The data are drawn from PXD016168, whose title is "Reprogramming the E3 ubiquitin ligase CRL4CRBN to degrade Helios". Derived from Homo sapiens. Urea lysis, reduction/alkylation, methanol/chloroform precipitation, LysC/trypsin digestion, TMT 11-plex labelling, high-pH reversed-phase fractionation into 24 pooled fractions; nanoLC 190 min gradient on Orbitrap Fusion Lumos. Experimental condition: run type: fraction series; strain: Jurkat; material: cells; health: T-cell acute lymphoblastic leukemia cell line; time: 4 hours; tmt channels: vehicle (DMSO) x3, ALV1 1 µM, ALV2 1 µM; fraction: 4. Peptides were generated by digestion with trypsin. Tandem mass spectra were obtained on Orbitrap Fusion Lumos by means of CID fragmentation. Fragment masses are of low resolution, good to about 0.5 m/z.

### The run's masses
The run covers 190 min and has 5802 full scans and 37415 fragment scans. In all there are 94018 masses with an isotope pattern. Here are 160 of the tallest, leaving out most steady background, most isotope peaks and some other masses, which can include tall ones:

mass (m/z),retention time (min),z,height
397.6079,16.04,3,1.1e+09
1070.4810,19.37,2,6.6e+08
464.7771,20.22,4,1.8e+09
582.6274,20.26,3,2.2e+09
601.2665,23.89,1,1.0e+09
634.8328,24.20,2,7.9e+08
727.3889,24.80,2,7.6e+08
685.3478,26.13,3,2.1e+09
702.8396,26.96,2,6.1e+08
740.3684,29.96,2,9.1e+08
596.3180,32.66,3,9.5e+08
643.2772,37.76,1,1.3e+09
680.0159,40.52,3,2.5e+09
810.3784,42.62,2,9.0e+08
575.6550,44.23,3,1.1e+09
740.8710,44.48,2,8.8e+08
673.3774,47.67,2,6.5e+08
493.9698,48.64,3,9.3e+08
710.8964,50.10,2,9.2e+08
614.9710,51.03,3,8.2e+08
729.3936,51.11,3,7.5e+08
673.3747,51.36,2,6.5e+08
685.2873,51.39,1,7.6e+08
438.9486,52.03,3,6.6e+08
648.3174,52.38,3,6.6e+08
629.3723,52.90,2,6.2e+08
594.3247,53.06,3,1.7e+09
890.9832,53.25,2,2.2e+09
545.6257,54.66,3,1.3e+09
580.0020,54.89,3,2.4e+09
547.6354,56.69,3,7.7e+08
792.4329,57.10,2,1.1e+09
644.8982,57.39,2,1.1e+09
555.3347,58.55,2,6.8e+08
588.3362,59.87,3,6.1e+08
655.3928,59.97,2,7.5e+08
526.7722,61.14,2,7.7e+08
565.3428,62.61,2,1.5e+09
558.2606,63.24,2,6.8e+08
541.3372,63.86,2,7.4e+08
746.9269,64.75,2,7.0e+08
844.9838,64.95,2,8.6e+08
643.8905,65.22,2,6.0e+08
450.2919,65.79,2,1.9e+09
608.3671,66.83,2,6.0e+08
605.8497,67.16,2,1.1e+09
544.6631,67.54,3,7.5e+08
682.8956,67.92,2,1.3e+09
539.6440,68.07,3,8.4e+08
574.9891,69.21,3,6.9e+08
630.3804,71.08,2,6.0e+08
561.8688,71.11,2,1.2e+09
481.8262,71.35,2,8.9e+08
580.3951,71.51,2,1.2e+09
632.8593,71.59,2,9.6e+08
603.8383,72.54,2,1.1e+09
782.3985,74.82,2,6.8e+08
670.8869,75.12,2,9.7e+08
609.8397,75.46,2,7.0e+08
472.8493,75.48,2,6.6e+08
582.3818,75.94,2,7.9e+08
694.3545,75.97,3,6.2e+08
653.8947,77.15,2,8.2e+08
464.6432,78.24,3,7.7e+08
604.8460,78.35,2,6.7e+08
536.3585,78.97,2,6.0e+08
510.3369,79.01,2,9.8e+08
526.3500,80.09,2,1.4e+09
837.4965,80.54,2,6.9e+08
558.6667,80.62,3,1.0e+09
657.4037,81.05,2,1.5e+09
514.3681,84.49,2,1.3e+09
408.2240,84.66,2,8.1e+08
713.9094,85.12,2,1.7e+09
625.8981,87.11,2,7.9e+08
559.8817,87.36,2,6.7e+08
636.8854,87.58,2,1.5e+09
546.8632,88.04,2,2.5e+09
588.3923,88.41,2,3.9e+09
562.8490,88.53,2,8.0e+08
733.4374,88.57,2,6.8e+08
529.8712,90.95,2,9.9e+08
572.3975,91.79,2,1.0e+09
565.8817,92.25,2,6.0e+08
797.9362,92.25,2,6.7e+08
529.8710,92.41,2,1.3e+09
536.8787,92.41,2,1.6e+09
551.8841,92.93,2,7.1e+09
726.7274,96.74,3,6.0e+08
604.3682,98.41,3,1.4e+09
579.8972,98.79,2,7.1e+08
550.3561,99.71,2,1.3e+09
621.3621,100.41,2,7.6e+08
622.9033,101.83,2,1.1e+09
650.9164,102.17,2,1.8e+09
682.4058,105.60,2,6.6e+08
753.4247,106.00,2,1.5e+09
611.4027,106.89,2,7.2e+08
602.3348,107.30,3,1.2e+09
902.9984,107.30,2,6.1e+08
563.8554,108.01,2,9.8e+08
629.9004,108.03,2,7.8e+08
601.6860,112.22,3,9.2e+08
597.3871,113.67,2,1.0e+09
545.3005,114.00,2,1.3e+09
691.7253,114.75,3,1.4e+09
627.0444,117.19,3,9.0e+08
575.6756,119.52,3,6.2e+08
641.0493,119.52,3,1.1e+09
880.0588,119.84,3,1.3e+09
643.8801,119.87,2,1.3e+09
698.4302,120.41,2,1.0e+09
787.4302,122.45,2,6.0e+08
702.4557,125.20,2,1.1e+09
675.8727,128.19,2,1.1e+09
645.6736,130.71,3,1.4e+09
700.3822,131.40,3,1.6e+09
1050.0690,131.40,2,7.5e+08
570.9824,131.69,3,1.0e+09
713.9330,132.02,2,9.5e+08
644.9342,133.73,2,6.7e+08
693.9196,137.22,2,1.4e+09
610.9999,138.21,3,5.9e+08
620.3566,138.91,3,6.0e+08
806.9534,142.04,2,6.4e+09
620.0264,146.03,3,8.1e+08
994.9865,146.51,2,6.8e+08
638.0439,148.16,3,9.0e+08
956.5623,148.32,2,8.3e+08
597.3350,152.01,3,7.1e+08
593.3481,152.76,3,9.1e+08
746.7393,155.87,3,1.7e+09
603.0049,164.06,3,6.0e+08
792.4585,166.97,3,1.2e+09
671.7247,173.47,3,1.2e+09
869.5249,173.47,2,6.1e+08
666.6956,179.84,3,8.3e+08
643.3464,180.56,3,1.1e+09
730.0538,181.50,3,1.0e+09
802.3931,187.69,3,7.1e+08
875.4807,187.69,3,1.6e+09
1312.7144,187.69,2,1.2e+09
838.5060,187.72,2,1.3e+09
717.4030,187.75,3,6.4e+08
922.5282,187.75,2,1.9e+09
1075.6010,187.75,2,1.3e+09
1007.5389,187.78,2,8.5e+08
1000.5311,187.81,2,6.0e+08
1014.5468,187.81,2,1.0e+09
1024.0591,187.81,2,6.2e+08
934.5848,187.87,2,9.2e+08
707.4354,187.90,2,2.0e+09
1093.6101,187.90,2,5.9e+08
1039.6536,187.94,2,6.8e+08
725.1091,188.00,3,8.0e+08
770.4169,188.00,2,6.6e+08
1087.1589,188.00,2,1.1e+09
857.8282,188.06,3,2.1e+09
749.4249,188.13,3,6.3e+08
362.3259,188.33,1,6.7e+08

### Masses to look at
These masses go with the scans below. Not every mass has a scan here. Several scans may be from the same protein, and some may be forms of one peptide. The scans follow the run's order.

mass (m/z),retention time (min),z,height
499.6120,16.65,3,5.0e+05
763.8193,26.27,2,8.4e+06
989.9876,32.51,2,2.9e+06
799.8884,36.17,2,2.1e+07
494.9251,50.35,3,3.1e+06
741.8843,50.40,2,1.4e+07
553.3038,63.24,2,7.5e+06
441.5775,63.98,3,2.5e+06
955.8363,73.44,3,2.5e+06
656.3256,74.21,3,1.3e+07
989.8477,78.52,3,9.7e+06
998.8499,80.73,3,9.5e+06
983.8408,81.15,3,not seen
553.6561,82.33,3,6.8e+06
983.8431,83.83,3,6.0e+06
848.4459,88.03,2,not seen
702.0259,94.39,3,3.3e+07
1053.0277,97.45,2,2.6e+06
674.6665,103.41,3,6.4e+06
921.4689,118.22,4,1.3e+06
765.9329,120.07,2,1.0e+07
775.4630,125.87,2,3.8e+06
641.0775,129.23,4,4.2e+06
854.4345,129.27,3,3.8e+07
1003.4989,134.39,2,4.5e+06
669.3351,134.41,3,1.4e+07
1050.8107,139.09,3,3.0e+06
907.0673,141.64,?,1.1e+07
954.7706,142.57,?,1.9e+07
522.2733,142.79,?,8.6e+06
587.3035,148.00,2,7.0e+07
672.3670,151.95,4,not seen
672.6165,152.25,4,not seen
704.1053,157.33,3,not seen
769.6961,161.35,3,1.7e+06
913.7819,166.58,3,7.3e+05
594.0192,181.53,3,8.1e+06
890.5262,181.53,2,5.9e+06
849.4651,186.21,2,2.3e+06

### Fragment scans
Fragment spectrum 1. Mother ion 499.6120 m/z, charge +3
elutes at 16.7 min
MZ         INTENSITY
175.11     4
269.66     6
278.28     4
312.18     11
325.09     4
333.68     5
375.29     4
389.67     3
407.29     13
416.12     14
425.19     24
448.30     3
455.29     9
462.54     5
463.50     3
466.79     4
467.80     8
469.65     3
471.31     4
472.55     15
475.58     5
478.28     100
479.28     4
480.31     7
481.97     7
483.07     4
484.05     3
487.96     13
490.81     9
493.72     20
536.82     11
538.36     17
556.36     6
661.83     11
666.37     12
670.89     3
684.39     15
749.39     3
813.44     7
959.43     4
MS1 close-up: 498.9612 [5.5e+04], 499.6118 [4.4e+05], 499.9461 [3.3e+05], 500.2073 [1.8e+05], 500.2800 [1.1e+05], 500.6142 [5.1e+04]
Proposed sequence: (+229.16)-PQTQM(+15.99)QLIHR
Confidence: 90%
Identified fragments: 175.11 is y1, 269.66 is y4 2+, 312.18 is y2, 333.68 is y5 2+, 416.12 is b5 2+, 425.19 is y3, 455.29 is b2, 480.31 is b6 2+, 493.72 is parent-H2O 3+, 536.82 is b7 2+, 538.36 is y4, 556.36 is b3, 661.83 is b9 2+, 666.37 is y5, 684.39 is b4, 959.43 is b6

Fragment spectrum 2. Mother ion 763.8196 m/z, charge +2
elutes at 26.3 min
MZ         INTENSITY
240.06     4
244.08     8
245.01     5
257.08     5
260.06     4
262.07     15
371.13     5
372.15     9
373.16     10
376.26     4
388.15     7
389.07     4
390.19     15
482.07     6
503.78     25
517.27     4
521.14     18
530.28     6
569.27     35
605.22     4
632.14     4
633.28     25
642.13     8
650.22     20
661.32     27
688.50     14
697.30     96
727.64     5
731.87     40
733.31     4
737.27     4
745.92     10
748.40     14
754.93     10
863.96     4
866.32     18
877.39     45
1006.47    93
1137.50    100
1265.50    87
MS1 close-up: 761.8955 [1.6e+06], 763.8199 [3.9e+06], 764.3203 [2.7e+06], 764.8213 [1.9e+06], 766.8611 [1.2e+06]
Proposed sequence: (+229.16)-NADMSEEMQQD
Confidence: 99%
Source protein: Dynein light chain 1, cytoplasmic (DYNLL1, P63167)
Identified fragments: 244.08 is y2-H2O, 262.07 is y2, 372.15 is y3-H2O, 373.16 is y3-NH3, 390.19 is y3, 521.14 is y4, 530.28 is b3, 632.14 is y5-H2O, 633.28 is a4, 650.22 is y5, 661.32 is b4, 748.40 is b5, 754.93 is parent-H2O 2+, 866.32 is y7, 877.39 is b6, 1006.47 is b7, 1137.50 is b8, 1265.50 is b9

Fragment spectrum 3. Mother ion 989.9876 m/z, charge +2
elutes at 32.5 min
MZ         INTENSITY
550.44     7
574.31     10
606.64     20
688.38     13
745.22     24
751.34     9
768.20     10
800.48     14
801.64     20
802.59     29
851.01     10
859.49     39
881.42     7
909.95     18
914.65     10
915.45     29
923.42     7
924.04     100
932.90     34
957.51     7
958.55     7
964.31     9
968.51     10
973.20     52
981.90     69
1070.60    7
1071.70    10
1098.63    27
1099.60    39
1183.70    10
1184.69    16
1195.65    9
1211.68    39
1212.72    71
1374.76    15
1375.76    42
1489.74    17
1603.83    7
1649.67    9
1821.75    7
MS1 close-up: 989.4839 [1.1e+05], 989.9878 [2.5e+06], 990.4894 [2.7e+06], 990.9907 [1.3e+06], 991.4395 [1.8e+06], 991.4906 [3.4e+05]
Proposed sequence: (+229.16)-TSRPENAIIYNNNED
Confidence: 99%
Source protein: Transketolase (TKT, P29401)
Identified fragments: 574.31 is b3, 606.64 is b9 2+, 688.38 is b10 2+, 751.34 is y6-NH3, 768.20 is y6, 800.48 is b5, 881.42 is y7, 914.65 is b6 or b14-H2O 2+, 923.42 is b14 2+, 957.51 is a7, 968.51 is b7-NH3, 981.90 is parent-NH3 2+, 1070.60 is a8, 1098.63 is b8, 1183.70 is a9, 1211.68 is b9, 1374.76 is b10

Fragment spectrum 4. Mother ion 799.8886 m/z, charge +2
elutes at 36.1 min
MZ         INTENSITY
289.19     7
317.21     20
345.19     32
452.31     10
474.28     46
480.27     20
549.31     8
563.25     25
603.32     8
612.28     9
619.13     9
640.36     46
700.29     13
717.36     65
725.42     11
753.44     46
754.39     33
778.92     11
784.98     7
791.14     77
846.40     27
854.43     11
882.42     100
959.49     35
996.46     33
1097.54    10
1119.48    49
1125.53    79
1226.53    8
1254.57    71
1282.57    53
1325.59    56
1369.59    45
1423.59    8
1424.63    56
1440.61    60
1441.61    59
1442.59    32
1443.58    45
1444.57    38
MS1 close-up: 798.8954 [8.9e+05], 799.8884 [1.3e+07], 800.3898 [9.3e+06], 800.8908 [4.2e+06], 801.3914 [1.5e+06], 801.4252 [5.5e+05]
Proposed sequence: (+229.16)-SYC(+57.02)LENEEAVR
Confidence: 99%
Source protein: Kelch-like protein 11 (KLHL11, Q9NVR0)
Identified fragments: 289.19 is a1, 317.21 is b1, 345.19 is y3, 452.31 is a2, 474.28 is y4, 480.27 is b2, 603.32 is y5, 612.28 is a3, 640.36 is b3, 700.29 is y6-NH3, 717.36 is y6, 725.42 is a4, 753.44 is b4, 791.14 is parent-H2O 2+, 846.40 is y7, 854.43 is a5, 882.42 is b5, 959.49 is y8, 996.46 is b6, 1097.54 is a7, 1119.48 is y9, 1125.53 is b7, 1226.53 is a8, 1254.57 is b8, 1282.57 is y10, 1325.59 is b9, 1424.63 is b10

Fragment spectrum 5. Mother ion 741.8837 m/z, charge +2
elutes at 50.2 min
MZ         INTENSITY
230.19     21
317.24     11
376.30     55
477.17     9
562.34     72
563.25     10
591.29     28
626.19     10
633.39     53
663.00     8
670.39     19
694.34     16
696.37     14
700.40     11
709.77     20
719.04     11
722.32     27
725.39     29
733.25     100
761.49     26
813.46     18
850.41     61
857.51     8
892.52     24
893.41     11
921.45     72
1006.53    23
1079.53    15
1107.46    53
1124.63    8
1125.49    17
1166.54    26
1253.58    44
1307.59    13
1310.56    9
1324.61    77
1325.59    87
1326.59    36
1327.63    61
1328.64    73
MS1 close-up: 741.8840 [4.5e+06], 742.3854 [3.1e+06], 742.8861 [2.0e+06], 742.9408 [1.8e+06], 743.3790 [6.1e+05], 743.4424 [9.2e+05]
Proposed sequence: (+229.16)-SC(+57.02)NMQAWK(+229.16)
Confidence: 99%
Source protein: Malonyl-CoA-acyl carrier protein transacylase, mitochondrial (MCAT, Q8IVS2)
Identified fragments: 317.24 is b1, 376.30 is y1, 477.17 is b2, 562.34 is y2, 591.29 is b3, 633.39 is y3, 694.34 is a4, 722.32 is b4, 733.25 is parent-H2O 2+, 761.49 is y4, 850.41 is b5, 892.52 is y5, 893.41 is y5 isotope, 921.45 is b6, 1006.53 is y6, 1079.53 is a7, 1107.46 is b7, 1166.54 is y7

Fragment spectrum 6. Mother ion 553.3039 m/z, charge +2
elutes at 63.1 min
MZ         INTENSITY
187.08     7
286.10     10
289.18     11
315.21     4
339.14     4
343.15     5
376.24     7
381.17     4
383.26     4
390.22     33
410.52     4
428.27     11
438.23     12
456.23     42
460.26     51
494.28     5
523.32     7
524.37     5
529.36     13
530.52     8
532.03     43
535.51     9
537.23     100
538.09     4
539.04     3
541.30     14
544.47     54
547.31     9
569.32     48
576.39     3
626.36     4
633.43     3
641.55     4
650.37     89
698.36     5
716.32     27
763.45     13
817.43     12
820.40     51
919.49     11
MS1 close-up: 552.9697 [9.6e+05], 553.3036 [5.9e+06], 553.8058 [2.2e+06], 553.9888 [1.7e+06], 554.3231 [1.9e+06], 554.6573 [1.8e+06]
Proposed sequence: unidentified

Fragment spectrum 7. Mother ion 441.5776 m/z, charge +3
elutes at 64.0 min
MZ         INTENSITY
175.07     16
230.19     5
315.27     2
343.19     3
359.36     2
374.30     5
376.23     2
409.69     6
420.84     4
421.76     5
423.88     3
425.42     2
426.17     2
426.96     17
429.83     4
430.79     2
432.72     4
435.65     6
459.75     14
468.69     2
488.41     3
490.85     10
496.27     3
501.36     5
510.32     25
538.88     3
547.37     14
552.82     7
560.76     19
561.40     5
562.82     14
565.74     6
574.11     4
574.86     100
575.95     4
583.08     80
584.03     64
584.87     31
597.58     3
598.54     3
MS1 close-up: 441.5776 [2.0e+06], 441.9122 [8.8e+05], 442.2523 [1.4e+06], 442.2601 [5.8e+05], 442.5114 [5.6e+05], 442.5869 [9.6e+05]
Proposed sequence: unknown

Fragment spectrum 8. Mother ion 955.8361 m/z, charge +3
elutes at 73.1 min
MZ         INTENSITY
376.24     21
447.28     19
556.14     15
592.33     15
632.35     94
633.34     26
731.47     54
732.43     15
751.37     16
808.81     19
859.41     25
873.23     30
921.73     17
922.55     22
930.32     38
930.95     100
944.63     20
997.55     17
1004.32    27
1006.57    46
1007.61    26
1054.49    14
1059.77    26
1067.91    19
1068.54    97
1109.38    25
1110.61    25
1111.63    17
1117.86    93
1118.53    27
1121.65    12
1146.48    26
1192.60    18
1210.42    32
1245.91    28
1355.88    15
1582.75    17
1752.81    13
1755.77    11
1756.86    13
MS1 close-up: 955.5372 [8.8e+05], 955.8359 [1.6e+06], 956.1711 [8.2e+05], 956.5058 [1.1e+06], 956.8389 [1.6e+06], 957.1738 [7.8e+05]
Proposed sequence: (+229.16)-SRPENAIIYNNNEDFQVGQAK(+229.16)
Confidence: 99%
Source protein: Transketolase (TKT, P29401)
Identified fragments: 376.24 is y1, 447.28 is y2, 556.14 is b8 2+, 632.35 is y4, 633.34 is y4 isotope, 731.47 is y5, 732.43 is y5 isotope, 751.37 is b11 2+, 808.81 is b12 2+, 859.41 is y6, 873.23 is b13 2+, 930.95 is b14 2+, 997.55 is b7, 1004.32 is b15 2+, 1006.57 is y7, 1007.61 is y7 isotope, 1067.91 is b16 2+, 1117.86 is b17 2+, 1121.65 is y8, 1146.48 is b18 2+, 1210.42 is b19 2+, 1245.91 is b20 2+, 1755.77 is y13, 1756.86 is y13 isotope

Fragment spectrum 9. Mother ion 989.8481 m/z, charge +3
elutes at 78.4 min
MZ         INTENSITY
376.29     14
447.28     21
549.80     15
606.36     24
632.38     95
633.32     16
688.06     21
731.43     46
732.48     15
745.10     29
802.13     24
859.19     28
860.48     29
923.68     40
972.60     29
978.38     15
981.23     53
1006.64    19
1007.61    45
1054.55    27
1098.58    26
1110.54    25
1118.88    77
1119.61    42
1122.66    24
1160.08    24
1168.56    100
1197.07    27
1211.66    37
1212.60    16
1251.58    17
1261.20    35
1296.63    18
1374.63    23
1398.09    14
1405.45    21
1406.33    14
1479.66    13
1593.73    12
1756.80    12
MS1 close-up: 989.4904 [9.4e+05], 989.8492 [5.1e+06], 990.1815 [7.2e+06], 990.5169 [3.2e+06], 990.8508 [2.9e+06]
Relative to scan 8, this peptide measures about 102.04 Da heavier. Shared peaks include scan 8's y1, y2, y4 and y5. Moved by the same mass, divided by the ion's charge: that scan's b11 2+ to 802.13 (b12 2+ here), b16 2+ to 1118.88 (b17 2+ here), b17 2+ to 1168.56 (b18 2+ here), b18 2+ to 1197.07 (b19 2+ here), b19 2+ to 1261.20 (b20 2+ here).
Proposed sequence: (+229.16)-TSRPENAIIYNNNEDFQ(+0.98)VGQAK(+229.16)
Confidence: 95%
Source protein: Transketolase (TKT, P29401)
Identified fragments: 376.29 is y1, 447.28 is y2, 549.80 is b8 2+, 606.36 is b9 2+, 632.38 is y4, 633.32 is y4 isotope, 688.06 is b10 2+, 731.43 is y5, 732.48 is y5 isotope, 745.10 is b11 2+, 802.13 is b12 2+, 859.19 is b13 2+, 860.48 is y6, 923.68 is b14 2+, 981.23 is b15 2+, 1007.61 is y7, 1054.55 is b16 2+, 1098.58 is b8, 1118.88 is b17 2+, 1122.66 is y8, 1168.56 is b18 2+, 1197.07 is b19 2+, 1211.66 is b9, 1212.60 is b9 isotope, 1251.58 is y9, 1261.20 is b20 2+, 1296.63 is b21 2+, 1374.63 is b10, 1479.66 is y11, 1593.73 is y12, 1756.80 is y13

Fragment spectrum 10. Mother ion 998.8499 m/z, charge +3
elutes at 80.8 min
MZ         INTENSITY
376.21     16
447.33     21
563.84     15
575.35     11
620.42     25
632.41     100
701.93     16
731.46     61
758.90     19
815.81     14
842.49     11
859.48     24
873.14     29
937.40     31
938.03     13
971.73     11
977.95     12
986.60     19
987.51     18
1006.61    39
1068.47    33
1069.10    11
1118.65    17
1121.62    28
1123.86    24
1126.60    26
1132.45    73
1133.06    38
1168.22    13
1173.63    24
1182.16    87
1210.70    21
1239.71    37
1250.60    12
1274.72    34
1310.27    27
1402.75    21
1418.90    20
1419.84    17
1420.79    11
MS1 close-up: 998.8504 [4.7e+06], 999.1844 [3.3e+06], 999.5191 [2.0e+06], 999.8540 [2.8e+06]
Compared with scan 9, the neutral mass is about 27.01 Da heavier. The peaks in common include scan 9's y1, y2, y4 and y5. Moved by the same mass, divided by the ion's charge: that scan's b10 2+ to 701.93, b11 2+ to 758.90, b12 2+ to 815.81, b13 2+ to 873.14, b14 2+ to 937.40.
Proposed sequence: (+229.16)-TS(+27.99)RPENAIIYNNNEDFQVGQAK(+229.16)
Confidence: 50%
Next best: (+229.16)-T(+27.99)SRPENAIIYNNNEDFQVGQAK(+229.16) - 25%; none of these - 25%
Positional isomers that this scan does not fully resolve.
Source protein: Transketolase (TKT, P29401), if the peptide is right
Identified fragments (first sequence): 376.21 is y1, 447.33 is y2, 563.84 is b8 2+, 575.35 is y3, 620.42 is b9 2+, 632.41 is y4, 701.93 is b10 2+, 731.46 is y5, 758.90 is b11 2+, 815.81 is b12 2+, 842.49 is y6-NH3, 859.48 is y6, 873.14 is b13 2+, 937.40 is b14 2+, 1006.61 is y7, 1068.47 is b16 2+, 1121.62 is y8, 1126.60 is b8, 1132.45 is b17 2+, 1182.16 is b18 2+, 1210.70 is b19 2+, 1239.71 is b9, 1250.60 is y9, 1274.72 is b20 2+, 1310.27 is b21 2+, 1402.75 is b10

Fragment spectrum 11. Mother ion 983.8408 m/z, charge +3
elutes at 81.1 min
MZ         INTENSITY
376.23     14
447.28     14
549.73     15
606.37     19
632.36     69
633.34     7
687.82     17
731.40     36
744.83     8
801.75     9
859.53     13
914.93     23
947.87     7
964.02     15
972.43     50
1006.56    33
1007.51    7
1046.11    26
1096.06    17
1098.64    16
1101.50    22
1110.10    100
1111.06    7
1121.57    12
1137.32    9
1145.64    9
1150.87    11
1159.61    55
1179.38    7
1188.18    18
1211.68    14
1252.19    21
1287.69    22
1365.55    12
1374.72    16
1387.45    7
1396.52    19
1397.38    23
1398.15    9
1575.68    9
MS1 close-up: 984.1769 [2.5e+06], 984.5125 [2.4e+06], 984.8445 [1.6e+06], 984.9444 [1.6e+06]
Against scan 9, this peptide measures about 18.02 Da lighter. Recurring here: that scan's b10, b10 2+, b11 2+, b12 2+, y1, y2, y4 and y5. Moved by the same mass, divided by the ion's charge: that scan's b14 2+ to 914.93, b15 2+ to 972.43, b17 2+ to 1110.10, b18 2+ to 1159.61, b19 2+ to 1188.18.
Proposed sequence: (+229.16)-TSRPENAIIYNNN(-17.03)EDFQVGQAK(+229.16)
Confidence: 55%
Next best: (+229.16)-TSRPENAIIYNN(-17.03)NEDFQVGQAK(+229.16) - 15%; none of these - 30%
Positional isomers that this scan does not fully resolve.
Source protein: Transketolase (TKT, P29401), if the peptide is right
Identified fragments (first sequence): 376.23 is y1, 447.28 is y2, 549.73 is b8 2+, 606.37 is b9 2+, 632.36 is y4, 633.34 is y4 isotope, 687.82 is b10 2+, 731.40 is y5, 744.83 is b11 2+, 801.75 is b12 2+, 859.53 is y6, 914.93 is b14 2+, 972.43 is b15 2+, 1006.56 is y7, 1007.51 is y7 isotope, 1046.11 is b16 2+, 1098.64 is b8, 1101.50 is b17-NH3 2+ or b17-H2O 2+, 1110.10 is b17 2+, 1121.57 is y8, 1159.61 is b18 2+, 1188.18 is b19 2+, 1211.68 is b9, 1252.19 is b20 2+, 1287.69 is b21 2+, 1374.72 is b10, 1575.68 is y12

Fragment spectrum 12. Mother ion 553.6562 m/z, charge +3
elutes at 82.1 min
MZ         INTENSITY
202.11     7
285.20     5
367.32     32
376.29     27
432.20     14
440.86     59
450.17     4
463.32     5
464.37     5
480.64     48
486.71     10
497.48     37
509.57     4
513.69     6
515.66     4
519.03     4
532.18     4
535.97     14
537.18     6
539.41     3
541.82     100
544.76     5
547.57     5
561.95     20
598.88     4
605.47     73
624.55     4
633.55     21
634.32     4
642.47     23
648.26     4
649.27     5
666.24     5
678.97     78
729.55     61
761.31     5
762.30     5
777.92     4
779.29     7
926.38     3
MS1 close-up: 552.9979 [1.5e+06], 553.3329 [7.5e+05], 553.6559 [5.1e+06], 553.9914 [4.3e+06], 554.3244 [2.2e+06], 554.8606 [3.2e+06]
Proposed sequence: NSTFSEIFK(+229.16)K(+229.16)
Confidence: 99%
Source protein: Transketolase (TKT, P29401)
Identified fragments: 202.11 is b2, 367.32 is y2 2+, 376.29 is y1, 432.20 is b4-H2O, 440.86 is y3 2+, 450.17 is b4, 486.71 is y8 3+, 497.48 is y4 2+, 561.95 is y5 2+, 605.47 is y6 2+, 633.55 is b9-H2O 2+, 642.47 is b9 2+, 648.26 is b6-H2O, 649.27 is b6-NH3, 666.24 is b6, 678.97 is y7 2+, 729.55 is y8 2+, 761.31 is b7-H2O, 762.30 is b7-NH3, 779.29 is b7, 926.38 is b8

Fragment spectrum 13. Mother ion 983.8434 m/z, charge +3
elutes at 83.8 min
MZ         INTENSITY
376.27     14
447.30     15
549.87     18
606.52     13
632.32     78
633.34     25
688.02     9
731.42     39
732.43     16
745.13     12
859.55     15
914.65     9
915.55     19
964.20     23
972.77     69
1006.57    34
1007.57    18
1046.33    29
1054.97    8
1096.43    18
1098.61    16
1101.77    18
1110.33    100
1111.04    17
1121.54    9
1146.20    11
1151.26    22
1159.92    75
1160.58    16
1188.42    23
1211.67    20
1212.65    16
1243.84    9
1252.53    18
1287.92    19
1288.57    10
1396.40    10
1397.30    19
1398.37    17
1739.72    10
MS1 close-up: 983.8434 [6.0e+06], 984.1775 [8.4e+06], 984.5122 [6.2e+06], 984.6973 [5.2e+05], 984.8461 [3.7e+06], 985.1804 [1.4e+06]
Proposed sequence: (+229.16)-TSRPENAIIYNNN(-17.03)EDFQVGQAK(+229.16)
Confidence: 35%
Next best: (+229.16)-TSRPENAIIYNN(-17.03)NEDFQVGQAK(+229.16) - 35%; (+229.16)-TSRPENAIIYN(-17.03)NNEDFQVGQAK(+229.16) - 5%; none of these - 25%
Positional isomers that this scan does not fully resolve.
Source protein: Transketolase (TKT, P29401), if the peptide is right
Identified fragments (first sequence): 376.27 is y1, 447.30 is y2, 549.87 is b8 2+, 606.52 is b9 2+, 632.32 is y4, 633.34 is y4 isotope, 688.02 is b10 2+, 731.42 is y5, 732.43 is y5 isotope, 745.13 is b11 2+, 859.55 is y6, 972.77 is b15 2+, 1006.57 is y7, 1007.57 is y7 isotope, 1046.33 is b16 2+, 1098.61 is b8, 1110.33 is b17 2+, 1121.54 is y8, 1159.92 is b18 2+, 1188.42 is y19 2+ or b19 2+, 1211.67 is b9, 1212.65 is b9 isotope, 1252.53 is b20 2+, 1287.92 is b21 2+

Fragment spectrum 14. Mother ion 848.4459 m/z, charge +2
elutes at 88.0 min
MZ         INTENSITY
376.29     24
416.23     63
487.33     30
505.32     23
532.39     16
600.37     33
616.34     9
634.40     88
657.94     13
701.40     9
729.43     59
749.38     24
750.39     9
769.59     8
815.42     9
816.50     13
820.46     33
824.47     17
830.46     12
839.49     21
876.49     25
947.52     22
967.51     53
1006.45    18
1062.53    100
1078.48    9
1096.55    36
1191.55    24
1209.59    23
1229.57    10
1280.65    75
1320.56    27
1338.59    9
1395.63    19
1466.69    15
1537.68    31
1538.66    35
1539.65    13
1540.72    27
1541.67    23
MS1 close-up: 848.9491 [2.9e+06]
Proposed sequence: (+229.16)-ADALEFADEEK(+229.16)
Confidence: 99%
Source protein: Polynucleotide 5'-hydroxyl-kinase NOL9 (NOL9, Q5SY16)
Identified fragments: 376.29 is y1, 416.23 is b2, 487.33 is b3, 505.32 is y2, 600.37 is b4, 616.34 is y3-H2O, 634.40 is y3, 701.40 is a5, 729.43 is b5, 749.38 is y4, 750.39 is y4 isotope, 820.46 is y5, 839.49 is parent-H2O 2+, 876.49 is b6, 947.52 is b7, 967.51 is y6, 1062.53 is b8, 1078.48 is y7-H2O, 1096.55 is y7, 1191.55 is b9, 1209.59 is y8, 1280.65 is y9, 1320.56 is b10, 1395.63 is y10

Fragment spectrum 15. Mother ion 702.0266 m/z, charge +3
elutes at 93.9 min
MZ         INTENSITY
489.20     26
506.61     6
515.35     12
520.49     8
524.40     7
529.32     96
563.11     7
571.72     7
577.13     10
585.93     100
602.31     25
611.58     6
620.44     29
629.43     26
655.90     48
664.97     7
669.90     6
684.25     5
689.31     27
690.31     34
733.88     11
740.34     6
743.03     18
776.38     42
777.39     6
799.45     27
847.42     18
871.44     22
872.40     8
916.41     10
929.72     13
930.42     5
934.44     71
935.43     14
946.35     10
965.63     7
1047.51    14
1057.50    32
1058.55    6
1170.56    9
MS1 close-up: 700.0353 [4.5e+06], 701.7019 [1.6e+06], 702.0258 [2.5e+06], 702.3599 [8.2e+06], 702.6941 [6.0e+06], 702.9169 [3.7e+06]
Proposed sequence: (+229.16)-NEINGNWISASSINEAR
Confidence: 99%
Source protein: Programmed cell death protein 4 (PDCD4, Q53EL6)
Identified fragments: 489.20 is y4, 515.35 is y10-H2O 2+, 524.40 is y10 2+, 529.32 is b7 2+, 585.93 is b8 2+, 602.31 is y5, 620.44 is b9-H2O 2+, 629.43 is b9 2+, 655.90 is b10-H2O 2+, 664.97 is b10 2+, 689.31 is y6, 740.34 is b5-NH3, 743.03 is b12-H2O 2+, 776.38 is y7, 777.39 is y7 isotope, 799.45 is b13-H2O 2+, 847.42 is y8, 871.44 is b6, 872.40 is b6 isotope, 916.41 is y9-H2O, 930.42 is b15 2+, 934.44 is y9, 935.43 is y9 isotope, 965.63 is b16 2+, 1047.51 is y10, 1057.50 is b7, 1058.55 is b7 isotope, 1170.56 is b8

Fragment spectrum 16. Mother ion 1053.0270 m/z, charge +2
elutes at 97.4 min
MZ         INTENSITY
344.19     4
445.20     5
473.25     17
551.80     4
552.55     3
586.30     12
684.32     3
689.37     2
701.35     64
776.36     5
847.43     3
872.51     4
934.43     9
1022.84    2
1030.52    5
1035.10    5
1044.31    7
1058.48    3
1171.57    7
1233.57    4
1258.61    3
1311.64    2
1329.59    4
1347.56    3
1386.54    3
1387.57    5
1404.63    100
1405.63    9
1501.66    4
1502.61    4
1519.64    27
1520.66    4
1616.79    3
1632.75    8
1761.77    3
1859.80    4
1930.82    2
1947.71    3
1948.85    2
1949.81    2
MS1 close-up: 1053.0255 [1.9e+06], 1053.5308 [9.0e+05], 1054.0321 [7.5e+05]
Against scan 15, this peptide measures about 0.98 Da heavier. Shared peaks include that scan's y6, y7, y8 and y9.
Proposed sequence: (+229.16)-NEIN(+0.98)GNWISASSINEAR
Confidence: 99%
Source protein: Programmed cell death protein 4 (PDCD4, Q53EL6)
Identified fragments: 344.19 is b1, 445.20 is a2, 473.25 is b2, 586.30 is b3, 684.32 is b4-NH3, 689.37 is y6, 701.35 is b4, 776.36 is y7, 847.43 is y8, 934.43 is y9, 1058.48 is b7, 1171.57 is b8, 1233.57 is y11, 1258.61 is b9, 1311.64 is b10-H2O, 1347.56 is y12, 1386.54 is y13-H2O, 1387.57 is y13-NH3, 1404.63 is y13, 1405.63 is y13 isotope, 1501.66 is y14-H2O, 1502.61 is y14-NH3, 1519.64 is y14, 1520.66 is y14 isotope, 1616.79 is b13, 1632.75 is y15, 1761.77 is y16, 1859.80 is b15, 1930.82 is b16

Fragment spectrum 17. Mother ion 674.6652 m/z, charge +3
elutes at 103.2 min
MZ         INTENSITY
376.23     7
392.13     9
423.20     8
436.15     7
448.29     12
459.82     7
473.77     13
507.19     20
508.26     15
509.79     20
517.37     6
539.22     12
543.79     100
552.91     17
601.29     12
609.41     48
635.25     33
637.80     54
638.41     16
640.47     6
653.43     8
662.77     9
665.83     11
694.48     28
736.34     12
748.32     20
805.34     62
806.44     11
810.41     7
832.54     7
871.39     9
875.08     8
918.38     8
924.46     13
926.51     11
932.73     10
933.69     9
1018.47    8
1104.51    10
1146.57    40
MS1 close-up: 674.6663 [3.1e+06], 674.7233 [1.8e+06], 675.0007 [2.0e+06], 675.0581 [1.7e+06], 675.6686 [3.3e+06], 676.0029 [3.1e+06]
Proposed sequence: (+229.16)-EM(+15.99)ETPLSALGIQDGC(+57.02)R
Confidence: 99%
Source protein: BAG family molecular chaperone regulator 1 (BAG1, Q99933)
Identified fragments: 392.13 is y3, 459.82 is y8 2+, 473.77 is b6 2+, 507.19 is y4, 517.37 is b7 2+, 539.22 is y10 2+, 543.79 is b8-H2O 2+, 552.91 is b8 2+, 609.41 is b9 2+, 635.25 is y5 or b3, 637.80 is b10 2+, 694.48 is y13 2+ or b11 2+, 736.34 is b4, 748.32 is y6, 805.34 is y7, 806.44 is y7 isotope, 832.54 is y15 2+, 918.38 is y8, 924.46 is b15 2+, 1104.51 is b8

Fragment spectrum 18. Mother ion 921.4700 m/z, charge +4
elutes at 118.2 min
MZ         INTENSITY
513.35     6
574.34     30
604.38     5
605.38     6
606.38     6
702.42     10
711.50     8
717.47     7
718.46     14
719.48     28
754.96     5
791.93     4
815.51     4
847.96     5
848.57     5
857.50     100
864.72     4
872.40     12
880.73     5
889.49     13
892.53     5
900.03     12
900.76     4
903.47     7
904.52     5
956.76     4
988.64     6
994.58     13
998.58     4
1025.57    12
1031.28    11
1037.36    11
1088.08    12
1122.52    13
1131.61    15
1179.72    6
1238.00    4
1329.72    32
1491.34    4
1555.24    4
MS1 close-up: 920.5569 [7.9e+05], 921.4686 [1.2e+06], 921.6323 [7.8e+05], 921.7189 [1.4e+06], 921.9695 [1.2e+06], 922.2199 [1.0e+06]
Proposed sequence: (+229.16)-GAAAADLLSSS(+79.97)PESQHGGTQSPGGGQPLLQPTK(+229.16)
Confidence: 50%
Next best: (+229.16)-GAAAADLLSS(+79.97)SPESQHGGTQSPGGGQPLLQPTK(+229.16) - 10%; (+229.16)-GAAAADLLS(+79.97)SSPESQHGGTQSPGGGQPLLQPTK(+229.16) - 10%; (+229.16)-GAAAADLLSSSPES(+79.97)QHGGTQSPGGGQPLLQPTK(+229.16) - 10%; none of these - 20%
Positional isomers that this scan does not fully resolve.
Source protein: Tyrosine-protein phosphatase non-receptor type 23 (PTPN23, Q9H3S7)
Identified fragments (first sequence): 513.35 is y7 2+, 574.34 is y3, 702.42 is y4, 711.50 is y12 2+, 754.96 is y13 2+, 815.51 is y5, 1025.57 is y7, 1088.08 is b20 2+, 1122.52 is b21-H2O 2+, 1131.61 is b21 2+, 1329.72 is b26 2+, 1491.34 is b29 2+

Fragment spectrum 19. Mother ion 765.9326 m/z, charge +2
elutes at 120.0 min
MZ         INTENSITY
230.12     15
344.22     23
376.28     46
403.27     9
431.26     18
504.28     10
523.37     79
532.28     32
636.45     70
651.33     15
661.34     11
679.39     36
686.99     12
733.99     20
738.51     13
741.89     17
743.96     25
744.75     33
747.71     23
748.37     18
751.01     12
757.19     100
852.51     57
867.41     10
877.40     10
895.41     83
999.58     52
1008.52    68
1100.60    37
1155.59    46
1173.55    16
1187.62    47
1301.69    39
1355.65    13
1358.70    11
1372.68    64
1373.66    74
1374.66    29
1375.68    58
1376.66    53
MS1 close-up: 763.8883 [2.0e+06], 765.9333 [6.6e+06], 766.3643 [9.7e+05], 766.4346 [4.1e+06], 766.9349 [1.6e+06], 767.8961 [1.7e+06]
Proposed sequence: (+229.16)-NSTFSEIFK(+229.16)
Confidence: 99%
Source protein: Transketolase (TKT, P29401)
Identified fragments: 344.22 is b1, 376.28 is y1, 403.27 is a2, 431.26 is b2, 504.28 is a3, 523.37 is y2, 532.28 is b3, 636.45 is y3, 651.33 is a4, 661.34 is b4-H2O, 679.39 is b4, 748.37 is b5-H2O, 757.19 is parent-H2O 2+, 852.51 is y5, 867.41 is a6, 877.40 is b6-H2O, 895.41 is b6, 999.58 is y6, 1008.52 is b7, 1100.60 is y7, 1155.59 is b8, 1187.62 is y8

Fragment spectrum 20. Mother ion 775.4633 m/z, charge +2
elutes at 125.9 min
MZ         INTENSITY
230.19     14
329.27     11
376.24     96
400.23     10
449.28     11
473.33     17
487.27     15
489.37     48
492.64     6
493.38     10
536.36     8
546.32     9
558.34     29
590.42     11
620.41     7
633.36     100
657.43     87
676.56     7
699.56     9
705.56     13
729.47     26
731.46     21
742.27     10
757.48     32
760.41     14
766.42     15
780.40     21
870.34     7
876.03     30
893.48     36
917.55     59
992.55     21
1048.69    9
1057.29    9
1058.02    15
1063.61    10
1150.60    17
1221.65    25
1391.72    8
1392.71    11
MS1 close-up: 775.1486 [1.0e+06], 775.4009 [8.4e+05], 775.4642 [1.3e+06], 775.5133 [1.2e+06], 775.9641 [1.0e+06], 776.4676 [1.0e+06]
Proposed sequence: (+229.16)-VASAVLFPC(+57.02)K(+229.16)
Confidence: 99%
Source protein: E3 ubiquitin-protein ligase SIAH2 (SIAH2, O43255)
Identified fragments: 329.27 is b1, 376.24 is y1, 400.23 is b2, 487.27 is b3, 536.36 is y2, 558.34 is b4, 633.36 is y3, 657.43 is b5, 766.42 is parent-H2O 2+, 780.40 is y4, 893.48 is y5, 917.55 is b7, 992.55 is y6, 1063.61 is y7, 1150.60 is y8, 1221.65 is y9

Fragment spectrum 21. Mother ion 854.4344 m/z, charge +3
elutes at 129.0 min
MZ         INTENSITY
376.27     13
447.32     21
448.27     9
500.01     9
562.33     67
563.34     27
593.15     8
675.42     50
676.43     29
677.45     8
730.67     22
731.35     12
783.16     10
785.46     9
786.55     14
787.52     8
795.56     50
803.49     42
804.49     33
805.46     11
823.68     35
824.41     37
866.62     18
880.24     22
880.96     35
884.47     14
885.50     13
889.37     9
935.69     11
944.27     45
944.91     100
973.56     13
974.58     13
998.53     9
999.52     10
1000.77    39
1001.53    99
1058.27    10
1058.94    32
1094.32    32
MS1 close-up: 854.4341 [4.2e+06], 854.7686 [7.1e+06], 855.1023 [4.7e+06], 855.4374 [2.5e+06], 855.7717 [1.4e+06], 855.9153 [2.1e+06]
Proposed sequence: (+229.16)-HFAEAVNWC(+57.02)DEGLQIDAK(+229.16)
Confidence: 99%
Source protein: Tetratricopeptide repeat protein 4 (TTC4, O95801)
Identified fragments: 376.27 is y1, 447.32 is y2, 448.27 is y2 isotope, 500.01 is b7 2+, 562.33 is y3, 563.34 is y3 isotope, 593.15 is b8 2+, 675.42 is y4, 676.43 is y4 isotope, 730.67 is b10 2+, 785.46 is b5 or y5-H2O, 803.49 is y5, 823.68 is b12 2+, 880.24 is b13 2+ or y13-H2O 2+, 884.47 is b6, 889.37 is y13 2+, 944.27 is b14 2+, 973.56 is y7, 998.53 is b7, 1000.77 is b15 2+, 1058.27 is b16 2+

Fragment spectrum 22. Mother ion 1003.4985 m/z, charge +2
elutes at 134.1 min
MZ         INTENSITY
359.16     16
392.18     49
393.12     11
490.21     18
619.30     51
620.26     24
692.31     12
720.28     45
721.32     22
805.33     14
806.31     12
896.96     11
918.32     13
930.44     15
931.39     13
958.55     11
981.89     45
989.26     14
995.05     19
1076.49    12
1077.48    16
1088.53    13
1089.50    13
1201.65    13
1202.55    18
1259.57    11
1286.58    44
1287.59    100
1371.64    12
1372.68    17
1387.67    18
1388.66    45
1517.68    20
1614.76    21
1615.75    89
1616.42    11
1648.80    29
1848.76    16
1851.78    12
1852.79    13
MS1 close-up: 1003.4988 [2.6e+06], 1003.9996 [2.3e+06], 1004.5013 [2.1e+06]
Relative to scan 17, this peptide measures about 15.99 Da lighter. Shared peaks include that scan's y3, y7 and y8. Moved by the same mass: that scan's b4 to 720.28, b8 to 1088.53.
Proposed sequence: (+229.16)-EMETPLSALGIQDGC(+57.02)R
Confidence: 99%
Source protein: BAG family molecular chaperone regulator 1 (BAG1, Q99933)
Identified fragments: 359.16 is b1, 392.18 is y3, 393.12 is y3 isotope, 490.21 is b2, 619.30 is b3, 620.26 is b3 isotope, 692.31 is a4, 720.28 is b4, 721.32 is b4 isotope, 805.33 is y7, 918.32 is y8, 930.44 is b6, 1076.49 is y10, 1088.53 is b8, 1201.65 is b9, 1286.58 is y12, 1371.64 is b11, 1387.67 is y13, 1614.76 is b13

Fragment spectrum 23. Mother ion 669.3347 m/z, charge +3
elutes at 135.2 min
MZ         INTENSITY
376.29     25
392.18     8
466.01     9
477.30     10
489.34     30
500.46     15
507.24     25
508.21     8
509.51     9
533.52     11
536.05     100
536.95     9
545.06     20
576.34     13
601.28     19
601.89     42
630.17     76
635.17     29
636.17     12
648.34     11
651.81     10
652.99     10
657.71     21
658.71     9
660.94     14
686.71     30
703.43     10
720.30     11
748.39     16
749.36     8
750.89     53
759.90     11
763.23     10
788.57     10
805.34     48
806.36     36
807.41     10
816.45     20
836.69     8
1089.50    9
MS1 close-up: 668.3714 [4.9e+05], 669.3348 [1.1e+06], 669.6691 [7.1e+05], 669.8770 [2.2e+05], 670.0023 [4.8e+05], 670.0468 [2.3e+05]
Same neutral mass as scan 22, in a different charge state. Shared peaks include scan 22's b4, y3 and y7.
Proposed sequence: (+229.16)-EMETPLSALGIQDGC(+57.02)R
Confidence: 90%
Source protein: BAG family molecular chaperone regulator 1 (BAG1, Q99933)
Identified fragments: 392.18 is y3, 507.24 is y4, 508.21 is y4 isotope, 536.05 is b8-H2O 2+, 545.06 is b8 2+, 601.28 is b9 2+ or b3-H2O, 630.17 is b10 2+, 635.17 is y5, 636.17 is y5 isotope, 686.71 is b11 2+, 720.30 is b4, 748.39 is y6, 749.36 is y6 isotope, 750.89 is b12 2+, 805.34 is y7, 836.69 is b14 2+

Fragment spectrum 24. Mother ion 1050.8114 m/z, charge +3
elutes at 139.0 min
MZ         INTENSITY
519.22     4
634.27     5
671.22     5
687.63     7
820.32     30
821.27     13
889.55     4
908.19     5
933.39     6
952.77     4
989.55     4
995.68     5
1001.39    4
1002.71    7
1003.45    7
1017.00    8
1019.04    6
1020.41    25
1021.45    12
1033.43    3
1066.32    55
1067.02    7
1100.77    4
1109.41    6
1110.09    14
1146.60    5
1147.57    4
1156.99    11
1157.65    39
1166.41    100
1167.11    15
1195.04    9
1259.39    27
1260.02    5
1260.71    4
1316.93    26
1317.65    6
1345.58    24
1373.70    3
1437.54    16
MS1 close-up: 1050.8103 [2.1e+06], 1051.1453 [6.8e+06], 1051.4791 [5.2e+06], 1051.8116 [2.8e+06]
Proposed sequence: (+229.16)-MAAISESNINLC(+57.02)GSHC(+57.02)GVSIGEDGPSQM
Confidence: 90%
Source protein: Transketolase (TKT, P29401)
Identified fragments: 519.22 is y5, 634.27 is y6, 820.32 is y8, 821.27 is y8 isotope, 889.55 is y17 2+, 908.19 is b15 2+, 933.39 is y9, 1020.41 is y10, 1021.45 is y10 isotope, 1033.43 is b8, 1066.32 is b18 2+, 1109.41 is b19 2+, 1146.60 is b9, 1147.57 is b9 isotope, 1156.99 is b20-H2O 2+, 1166.41 is b20 2+, 1195.04 is b21 2+, 1260.71 is b10, 1316.93 is b23 2+, 1345.58 is b24 2+, 1373.70 is b11, 1437.54 is b26 2+

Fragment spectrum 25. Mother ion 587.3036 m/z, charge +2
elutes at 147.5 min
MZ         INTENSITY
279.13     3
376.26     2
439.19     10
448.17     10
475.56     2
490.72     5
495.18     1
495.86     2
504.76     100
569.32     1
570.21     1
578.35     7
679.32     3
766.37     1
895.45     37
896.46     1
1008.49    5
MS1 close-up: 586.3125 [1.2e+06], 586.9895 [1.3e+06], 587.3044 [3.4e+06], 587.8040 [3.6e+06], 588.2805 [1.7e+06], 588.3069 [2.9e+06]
Against scan 19, this peptide measures about 357.26 Da lighter. The peaks in common include that scan's b4, b6 and b7. Shifted by that mass: that scan's y3 to 279.13 (y2 here), y5 to 495.18 (y4 here).
Proposed sequence: (+229.16)-NSTFSEIF
Confidence: 99%
Source protein: Transketolase (TKT, P29401) (or a close relative)
Identified fragments: 279.13 is y2, 495.18 is y4, 578.35 is parent-H2O 2+, 679.32 is b4, 766.37 is b5, 895.45 is b6, 896.46 is b6 isotope, 1008.49 is b7

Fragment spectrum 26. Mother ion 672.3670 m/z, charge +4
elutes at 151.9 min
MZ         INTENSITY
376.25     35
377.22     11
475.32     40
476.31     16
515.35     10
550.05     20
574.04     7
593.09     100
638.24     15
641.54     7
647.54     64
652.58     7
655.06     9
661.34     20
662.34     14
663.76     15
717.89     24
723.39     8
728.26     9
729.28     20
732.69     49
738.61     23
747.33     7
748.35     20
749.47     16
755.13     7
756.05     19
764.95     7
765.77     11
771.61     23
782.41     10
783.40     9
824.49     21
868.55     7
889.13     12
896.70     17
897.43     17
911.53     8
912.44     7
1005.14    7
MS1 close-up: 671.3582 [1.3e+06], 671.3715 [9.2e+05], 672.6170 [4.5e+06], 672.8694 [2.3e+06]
Proposed sequence: (+229.16)-DGLPLGIGGHYSLHEYSWVK(+229.16)
Confidence: 99%
Source protein: Single Ig IL-1-related receptor (SIGIRR, Q6IA17)
Identified fragments: 376.25 is y1, 377.22 is y1 isotope, 475.32 is y2, 476.31 is y2 isotope, 515.35 is b3, 574.04 is b10 2+, 593.09 is b15 3+, 661.34 is y3, 748.35 is y4, 782.41 is b6, 896.70 is y13 2+, 911.53 is y5

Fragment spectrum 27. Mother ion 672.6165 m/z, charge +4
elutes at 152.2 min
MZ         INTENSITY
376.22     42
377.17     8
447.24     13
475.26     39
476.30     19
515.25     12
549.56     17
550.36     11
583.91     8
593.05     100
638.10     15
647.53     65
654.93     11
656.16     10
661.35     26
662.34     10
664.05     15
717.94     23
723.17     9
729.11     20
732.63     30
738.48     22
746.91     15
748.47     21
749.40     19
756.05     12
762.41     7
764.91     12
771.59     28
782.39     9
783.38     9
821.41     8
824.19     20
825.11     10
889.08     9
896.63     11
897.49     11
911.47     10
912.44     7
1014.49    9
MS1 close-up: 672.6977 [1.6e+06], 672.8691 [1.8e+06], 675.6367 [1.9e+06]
Proposed sequence: (+229.16)-DGLPLGIGGHYSLHEYSWVK(+229.16) with an M+1 precursor
Confidence: 99%
Source protein: Single Ig IL-1-related receptor (SIGIRR, Q6IA17)
Identified fragments: 376.22 is y1, 377.17 is y1 isotope, 475.26 is y2, 515.25 is b3, 593.05 is b15 3+, 661.35 is y3, 662.34 is y3 isotope, 748.47 is y4, 782.39 is b6, 824.19 is b14 2+, 896.63 is y13 2+, 911.47 is y5

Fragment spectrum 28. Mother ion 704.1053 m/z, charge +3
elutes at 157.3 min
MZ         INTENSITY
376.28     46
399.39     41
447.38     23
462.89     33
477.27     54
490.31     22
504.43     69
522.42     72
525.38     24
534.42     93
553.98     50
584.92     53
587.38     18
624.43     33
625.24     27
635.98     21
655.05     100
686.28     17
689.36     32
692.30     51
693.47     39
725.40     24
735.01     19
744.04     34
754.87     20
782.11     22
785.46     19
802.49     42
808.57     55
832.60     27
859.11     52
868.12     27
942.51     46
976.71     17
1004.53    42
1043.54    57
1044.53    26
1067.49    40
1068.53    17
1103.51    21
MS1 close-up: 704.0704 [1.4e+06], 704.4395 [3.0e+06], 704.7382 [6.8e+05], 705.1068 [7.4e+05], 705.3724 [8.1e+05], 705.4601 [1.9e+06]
Proposed sequence: (+229.16)-K(+229.16)PLPLVSDLSLVQSR
Confidence: 99%
Source protein: Protein unc-13 homolog B (UNC13B, O14795)
Identified fragments: 399.39 is b3 2+, 504.43 is b5 2+, 553.98 is b6 2+, 587.38 is b1, 655.05 is b8 2+, 689.36 is y6, 754.87 is b10 2+, 785.46 is y7-NH3, 802.49 is y7, 1004.53 is y9, 1103.51 is y10

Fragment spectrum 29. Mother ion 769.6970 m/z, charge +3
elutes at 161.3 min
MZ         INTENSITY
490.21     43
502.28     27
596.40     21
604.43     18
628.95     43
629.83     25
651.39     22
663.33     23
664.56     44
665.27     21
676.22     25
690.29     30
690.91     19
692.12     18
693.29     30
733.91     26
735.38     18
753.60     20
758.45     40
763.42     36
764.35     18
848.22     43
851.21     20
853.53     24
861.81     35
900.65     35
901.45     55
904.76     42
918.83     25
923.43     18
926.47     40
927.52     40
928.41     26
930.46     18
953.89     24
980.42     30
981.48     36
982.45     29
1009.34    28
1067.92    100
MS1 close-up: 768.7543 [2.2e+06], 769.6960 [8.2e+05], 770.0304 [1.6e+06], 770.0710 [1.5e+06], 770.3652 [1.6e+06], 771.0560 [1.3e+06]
Proposed sequence: (+229.16)-LC(+57.02)FIYSQDAGC(+57.02)SWSEVR
Confidence: 90%
Source protein: Sialidase-3 (NEU3, Q9UQ49)
Identified fragments: 490.21 is y4, 628.95 is b8 2+, 664.56 is b9 2+, 676.22 is y5, 693.29 is b10 2+, 735.38 is a4, 763.42 is b4 or y6, 923.43 is y7, 926.47 is b5, 980.42 is y8

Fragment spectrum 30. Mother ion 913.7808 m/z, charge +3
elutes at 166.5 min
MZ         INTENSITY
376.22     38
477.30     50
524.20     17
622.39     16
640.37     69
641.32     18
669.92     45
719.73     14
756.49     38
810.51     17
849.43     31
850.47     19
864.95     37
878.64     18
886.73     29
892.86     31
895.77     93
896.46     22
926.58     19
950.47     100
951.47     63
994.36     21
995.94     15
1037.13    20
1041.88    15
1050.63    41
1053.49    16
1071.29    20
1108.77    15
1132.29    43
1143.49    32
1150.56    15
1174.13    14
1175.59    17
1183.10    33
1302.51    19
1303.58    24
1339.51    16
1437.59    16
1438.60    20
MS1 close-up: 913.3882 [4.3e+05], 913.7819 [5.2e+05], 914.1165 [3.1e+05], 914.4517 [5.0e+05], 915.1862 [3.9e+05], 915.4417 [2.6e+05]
Proposed sequence: (+229.16)-YMPDLTPQYVDDM(+15.99)DGLYTK(+229.16)
Confidence: 99%
Source protein: Polynucleotide 5'-hydroxyl-kinase NOL9 (NOL9, Q5SY16)
Identified fragments: 376.22 is y1, 477.30 is y2, 524.20 is b2, 622.39 is y3-H2O, 640.37 is y3, 641.32 is y3 isotope, 669.92 is b9 2+, 719.73 is b10 2+, 810.51 is y5, 849.43 is b5, 850.47 is b5 isotope, 895.77 is y13 2+, 950.47 is b6, 951.47 is b6 isotope, 1050.63 is b16 2+, 1108.77 is y17 2+, 1132.29 is b17 2+, 1174.13 is y18 2+, 1175.59 is b8, 1302.51 is y9, 1437.59 is b10

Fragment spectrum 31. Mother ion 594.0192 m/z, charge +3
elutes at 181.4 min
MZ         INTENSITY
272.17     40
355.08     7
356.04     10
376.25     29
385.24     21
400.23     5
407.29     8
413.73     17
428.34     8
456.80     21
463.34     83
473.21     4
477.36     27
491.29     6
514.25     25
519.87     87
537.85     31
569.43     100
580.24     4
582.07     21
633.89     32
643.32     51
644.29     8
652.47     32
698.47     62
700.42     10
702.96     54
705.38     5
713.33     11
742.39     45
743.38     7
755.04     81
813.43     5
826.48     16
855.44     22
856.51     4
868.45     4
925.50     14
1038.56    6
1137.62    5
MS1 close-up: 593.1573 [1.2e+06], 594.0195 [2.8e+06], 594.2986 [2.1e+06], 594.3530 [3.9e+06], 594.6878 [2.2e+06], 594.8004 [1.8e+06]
Proposed sequence: (+229.16)-AVPSELVLVEEIPR
Confidence: 99%
Source protein: Malonate--CoA ligase ACSF3, mitochondrial (ACSF3, Q4G176)
Identified fragments: 272.17 is y2, 385.24 is y3, 400.23 is b2, 413.73 is b6 2+, 428.34 is y7 2+, 463.34 is b7 2+, 514.25 is y4, 519.87 is b8 2+, 569.43 is b9 2+, 633.89 is b10 2+, 643.32 is y5, 644.29 is y5 isotope, 698.47 is b11 2+, 713.33 is b5, 742.39 is y6, 743.38 is y6 isotope, 755.04 is b12 2+, 826.48 is b6, 855.44 is y7, 856.51 is y7 isotope, 925.50 is b7, 1038.56 is b8, 1137.62 is b9

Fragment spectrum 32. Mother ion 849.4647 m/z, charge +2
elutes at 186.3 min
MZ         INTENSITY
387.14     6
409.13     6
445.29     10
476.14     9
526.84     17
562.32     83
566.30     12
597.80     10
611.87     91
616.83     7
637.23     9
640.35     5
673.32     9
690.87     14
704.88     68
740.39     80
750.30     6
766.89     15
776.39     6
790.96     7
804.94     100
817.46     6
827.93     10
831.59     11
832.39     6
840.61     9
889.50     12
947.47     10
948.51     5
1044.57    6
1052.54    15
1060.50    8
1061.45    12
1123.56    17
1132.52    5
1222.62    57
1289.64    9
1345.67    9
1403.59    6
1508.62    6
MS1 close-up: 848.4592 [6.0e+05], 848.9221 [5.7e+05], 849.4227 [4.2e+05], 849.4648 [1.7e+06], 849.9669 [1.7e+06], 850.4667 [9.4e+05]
Proposed sequence: (+229.16)-GHAAPILYAVWAEA
Confidence: 99%
Source protein: Transketolase (TKT, P29401)
Identified fragments: 445.29 is b7 2+, 476.14 is y4, 526.84 is b8 2+, 562.32 is b9 2+, 566.30 is b4, 611.87 is b10 2+, 704.88 is b11 2+, 740.39 is b12 2+, 776.39 is b6, 804.94 is b13 2+, 840.61 is parent-H2O 2+, 889.50 is b7, 1052.54 is b8, 1123.56 is b9, 1132.52 is y10, 1222.62 is b10

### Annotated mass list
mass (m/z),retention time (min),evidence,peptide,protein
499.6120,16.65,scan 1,(+229.16)-PQTQM(+15.99)QLIHR,-
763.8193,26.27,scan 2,(+229.16)-NADMSEEMQQD,DYNLL1
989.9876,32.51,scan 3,(+229.16)-TSRPENAIIYNNNED,TKT
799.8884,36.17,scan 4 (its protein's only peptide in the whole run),(+229.16)-SYC(+57.02)LENEEAVR,KLHL11 (rests on one peptide)
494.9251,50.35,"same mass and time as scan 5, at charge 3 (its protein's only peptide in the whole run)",(+229.16)-SC(+57.02)NMQAWK(+229.16),MCAT (rests on one peptide)
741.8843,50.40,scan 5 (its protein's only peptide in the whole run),(+229.16)-SC(+57.02)NMQAWK(+229.16),MCAT (rests on one peptide)
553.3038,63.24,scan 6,unknown,-
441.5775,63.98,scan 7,unknown,-
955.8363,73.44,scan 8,(+229.16)-SRPENAIIYNNNEDFQVGQAK(+229.16),TKT
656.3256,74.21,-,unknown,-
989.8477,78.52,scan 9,(+229.16)-TSRPENAIIYNNNEDFQ(+0.98)VGQAK(+229.16),TKT
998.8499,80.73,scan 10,(+229.16)-TS(+27.99)RPENAIIYNNNEDFQVGQAK(+229.16) (uncertain),"TKT, if the peptide is right"
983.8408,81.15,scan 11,(+229.16)-TSRPENAIIYNNN(-17.03)EDFQVGQAK(+229.16) (uncertain),"TKT, if the peptide is right"
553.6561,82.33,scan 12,NSTFSEIFK(+229.16)K(+229.16),TKT
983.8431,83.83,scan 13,(+229.16)-TSRPENAIIYNNN(-17.03)EDFQVGQAK(+229.16) (only a guess),"TKT, if the peptide is right"
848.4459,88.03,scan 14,(+229.16)-ADALEFADEEK(+229.16),NOL9
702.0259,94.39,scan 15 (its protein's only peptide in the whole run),(+229.16)-NEINGNWISASSINEAR,PDCD4 (rests on one peptide)
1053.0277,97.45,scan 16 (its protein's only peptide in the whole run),(+229.16)-NEIN(+0.98)GNWISASSINEAR,PDCD4 (rests on one peptide)
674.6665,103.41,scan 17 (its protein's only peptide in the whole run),(+229.16)-EM(+15.99)ETPLSALGIQDGC(+57.02)R,BAG1 (rests on one peptide)
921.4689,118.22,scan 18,(+229.16)-GAAAADLLSSS(+79.97)PESQHGGTQSPGGGQPLLQPTK(+229.16) (site uncertain),PTPN23
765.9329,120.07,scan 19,(+229.16)-NSTFSEIFK(+229.16),TKT
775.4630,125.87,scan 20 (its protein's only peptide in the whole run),(+229.16)-VASAVLFPC(+57.02)K(+229.16),SIAH2 (rests on one peptide)
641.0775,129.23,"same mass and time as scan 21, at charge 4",(+229.16)-HFAEAVNWC(+57.02)DEGLQIDAK(+229.16),TTC4
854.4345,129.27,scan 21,(+229.16)-HFAEAVNWC(+57.02)DEGLQIDAK(+229.16),TTC4
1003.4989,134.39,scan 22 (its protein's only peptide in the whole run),(+229.16)-EMETPLSALGIQDGC(+57.02)R,BAG1 (rests on one peptide)
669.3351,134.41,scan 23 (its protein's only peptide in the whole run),(+229.16)-EMETPLSALGIQDGC(+57.02)R,BAG1 (rests on one peptide)
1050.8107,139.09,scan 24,(+229.16)-MAAISESNINLC(+57.02)GSHC(+57.02)GVSIGEDGPSQM,TKT
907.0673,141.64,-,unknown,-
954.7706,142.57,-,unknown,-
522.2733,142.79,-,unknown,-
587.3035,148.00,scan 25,(+229.16)-NSTFSEIF,TKT (or a close relative)
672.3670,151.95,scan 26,(+229.16)-DGLPLGIGGHYSLHEYSWVK(+229.16),SIGIRR
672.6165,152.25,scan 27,(+229.16)-DGLPLGIGGHYSLHEYSWVK(+229.16) with an M+1 precursor,SIGIRR
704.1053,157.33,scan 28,(+229.16)-K(+229.16)PLPLVSDLSLVQSR,UNC13B
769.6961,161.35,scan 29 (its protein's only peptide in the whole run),(+229.16)-LC(+57.02)FIYSQDAGC(+57.02)SWSEVR,NEU3 (rests on one peptide)
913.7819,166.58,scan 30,(+229.16)-YMPDLTPQYVDDM(+15.99)DGLYTK(+229.16),NOL9
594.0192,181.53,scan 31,(+229.16)-AVPSELVLVEEIPR,ACSF3
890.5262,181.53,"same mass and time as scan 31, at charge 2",(+229.16)-AVPSELVLVEEIPR,ACSF3
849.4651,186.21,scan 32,(+229.16)-GHAAPILYAVWAEA,TKT

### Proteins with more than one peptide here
- Scans 3, 8, 9, 12, 19, 24, 25 and 32: 8 peptides of Transketolase (TKT, P29401). These scans cover residues 76-89, 344-353, 402-429 and 472-493 of its 623 residues. 1 of the peptides could also come from a close relative. Scans 10, 11 and 13 may belong here too.
- Scans 14 and 30: 2 peptides of Polynucleotide 5'-hydroxyl-kinase NOL9 (NOL9, Q5SY16). These scans cover residues 441-459 and 475-485 of its 702 residues.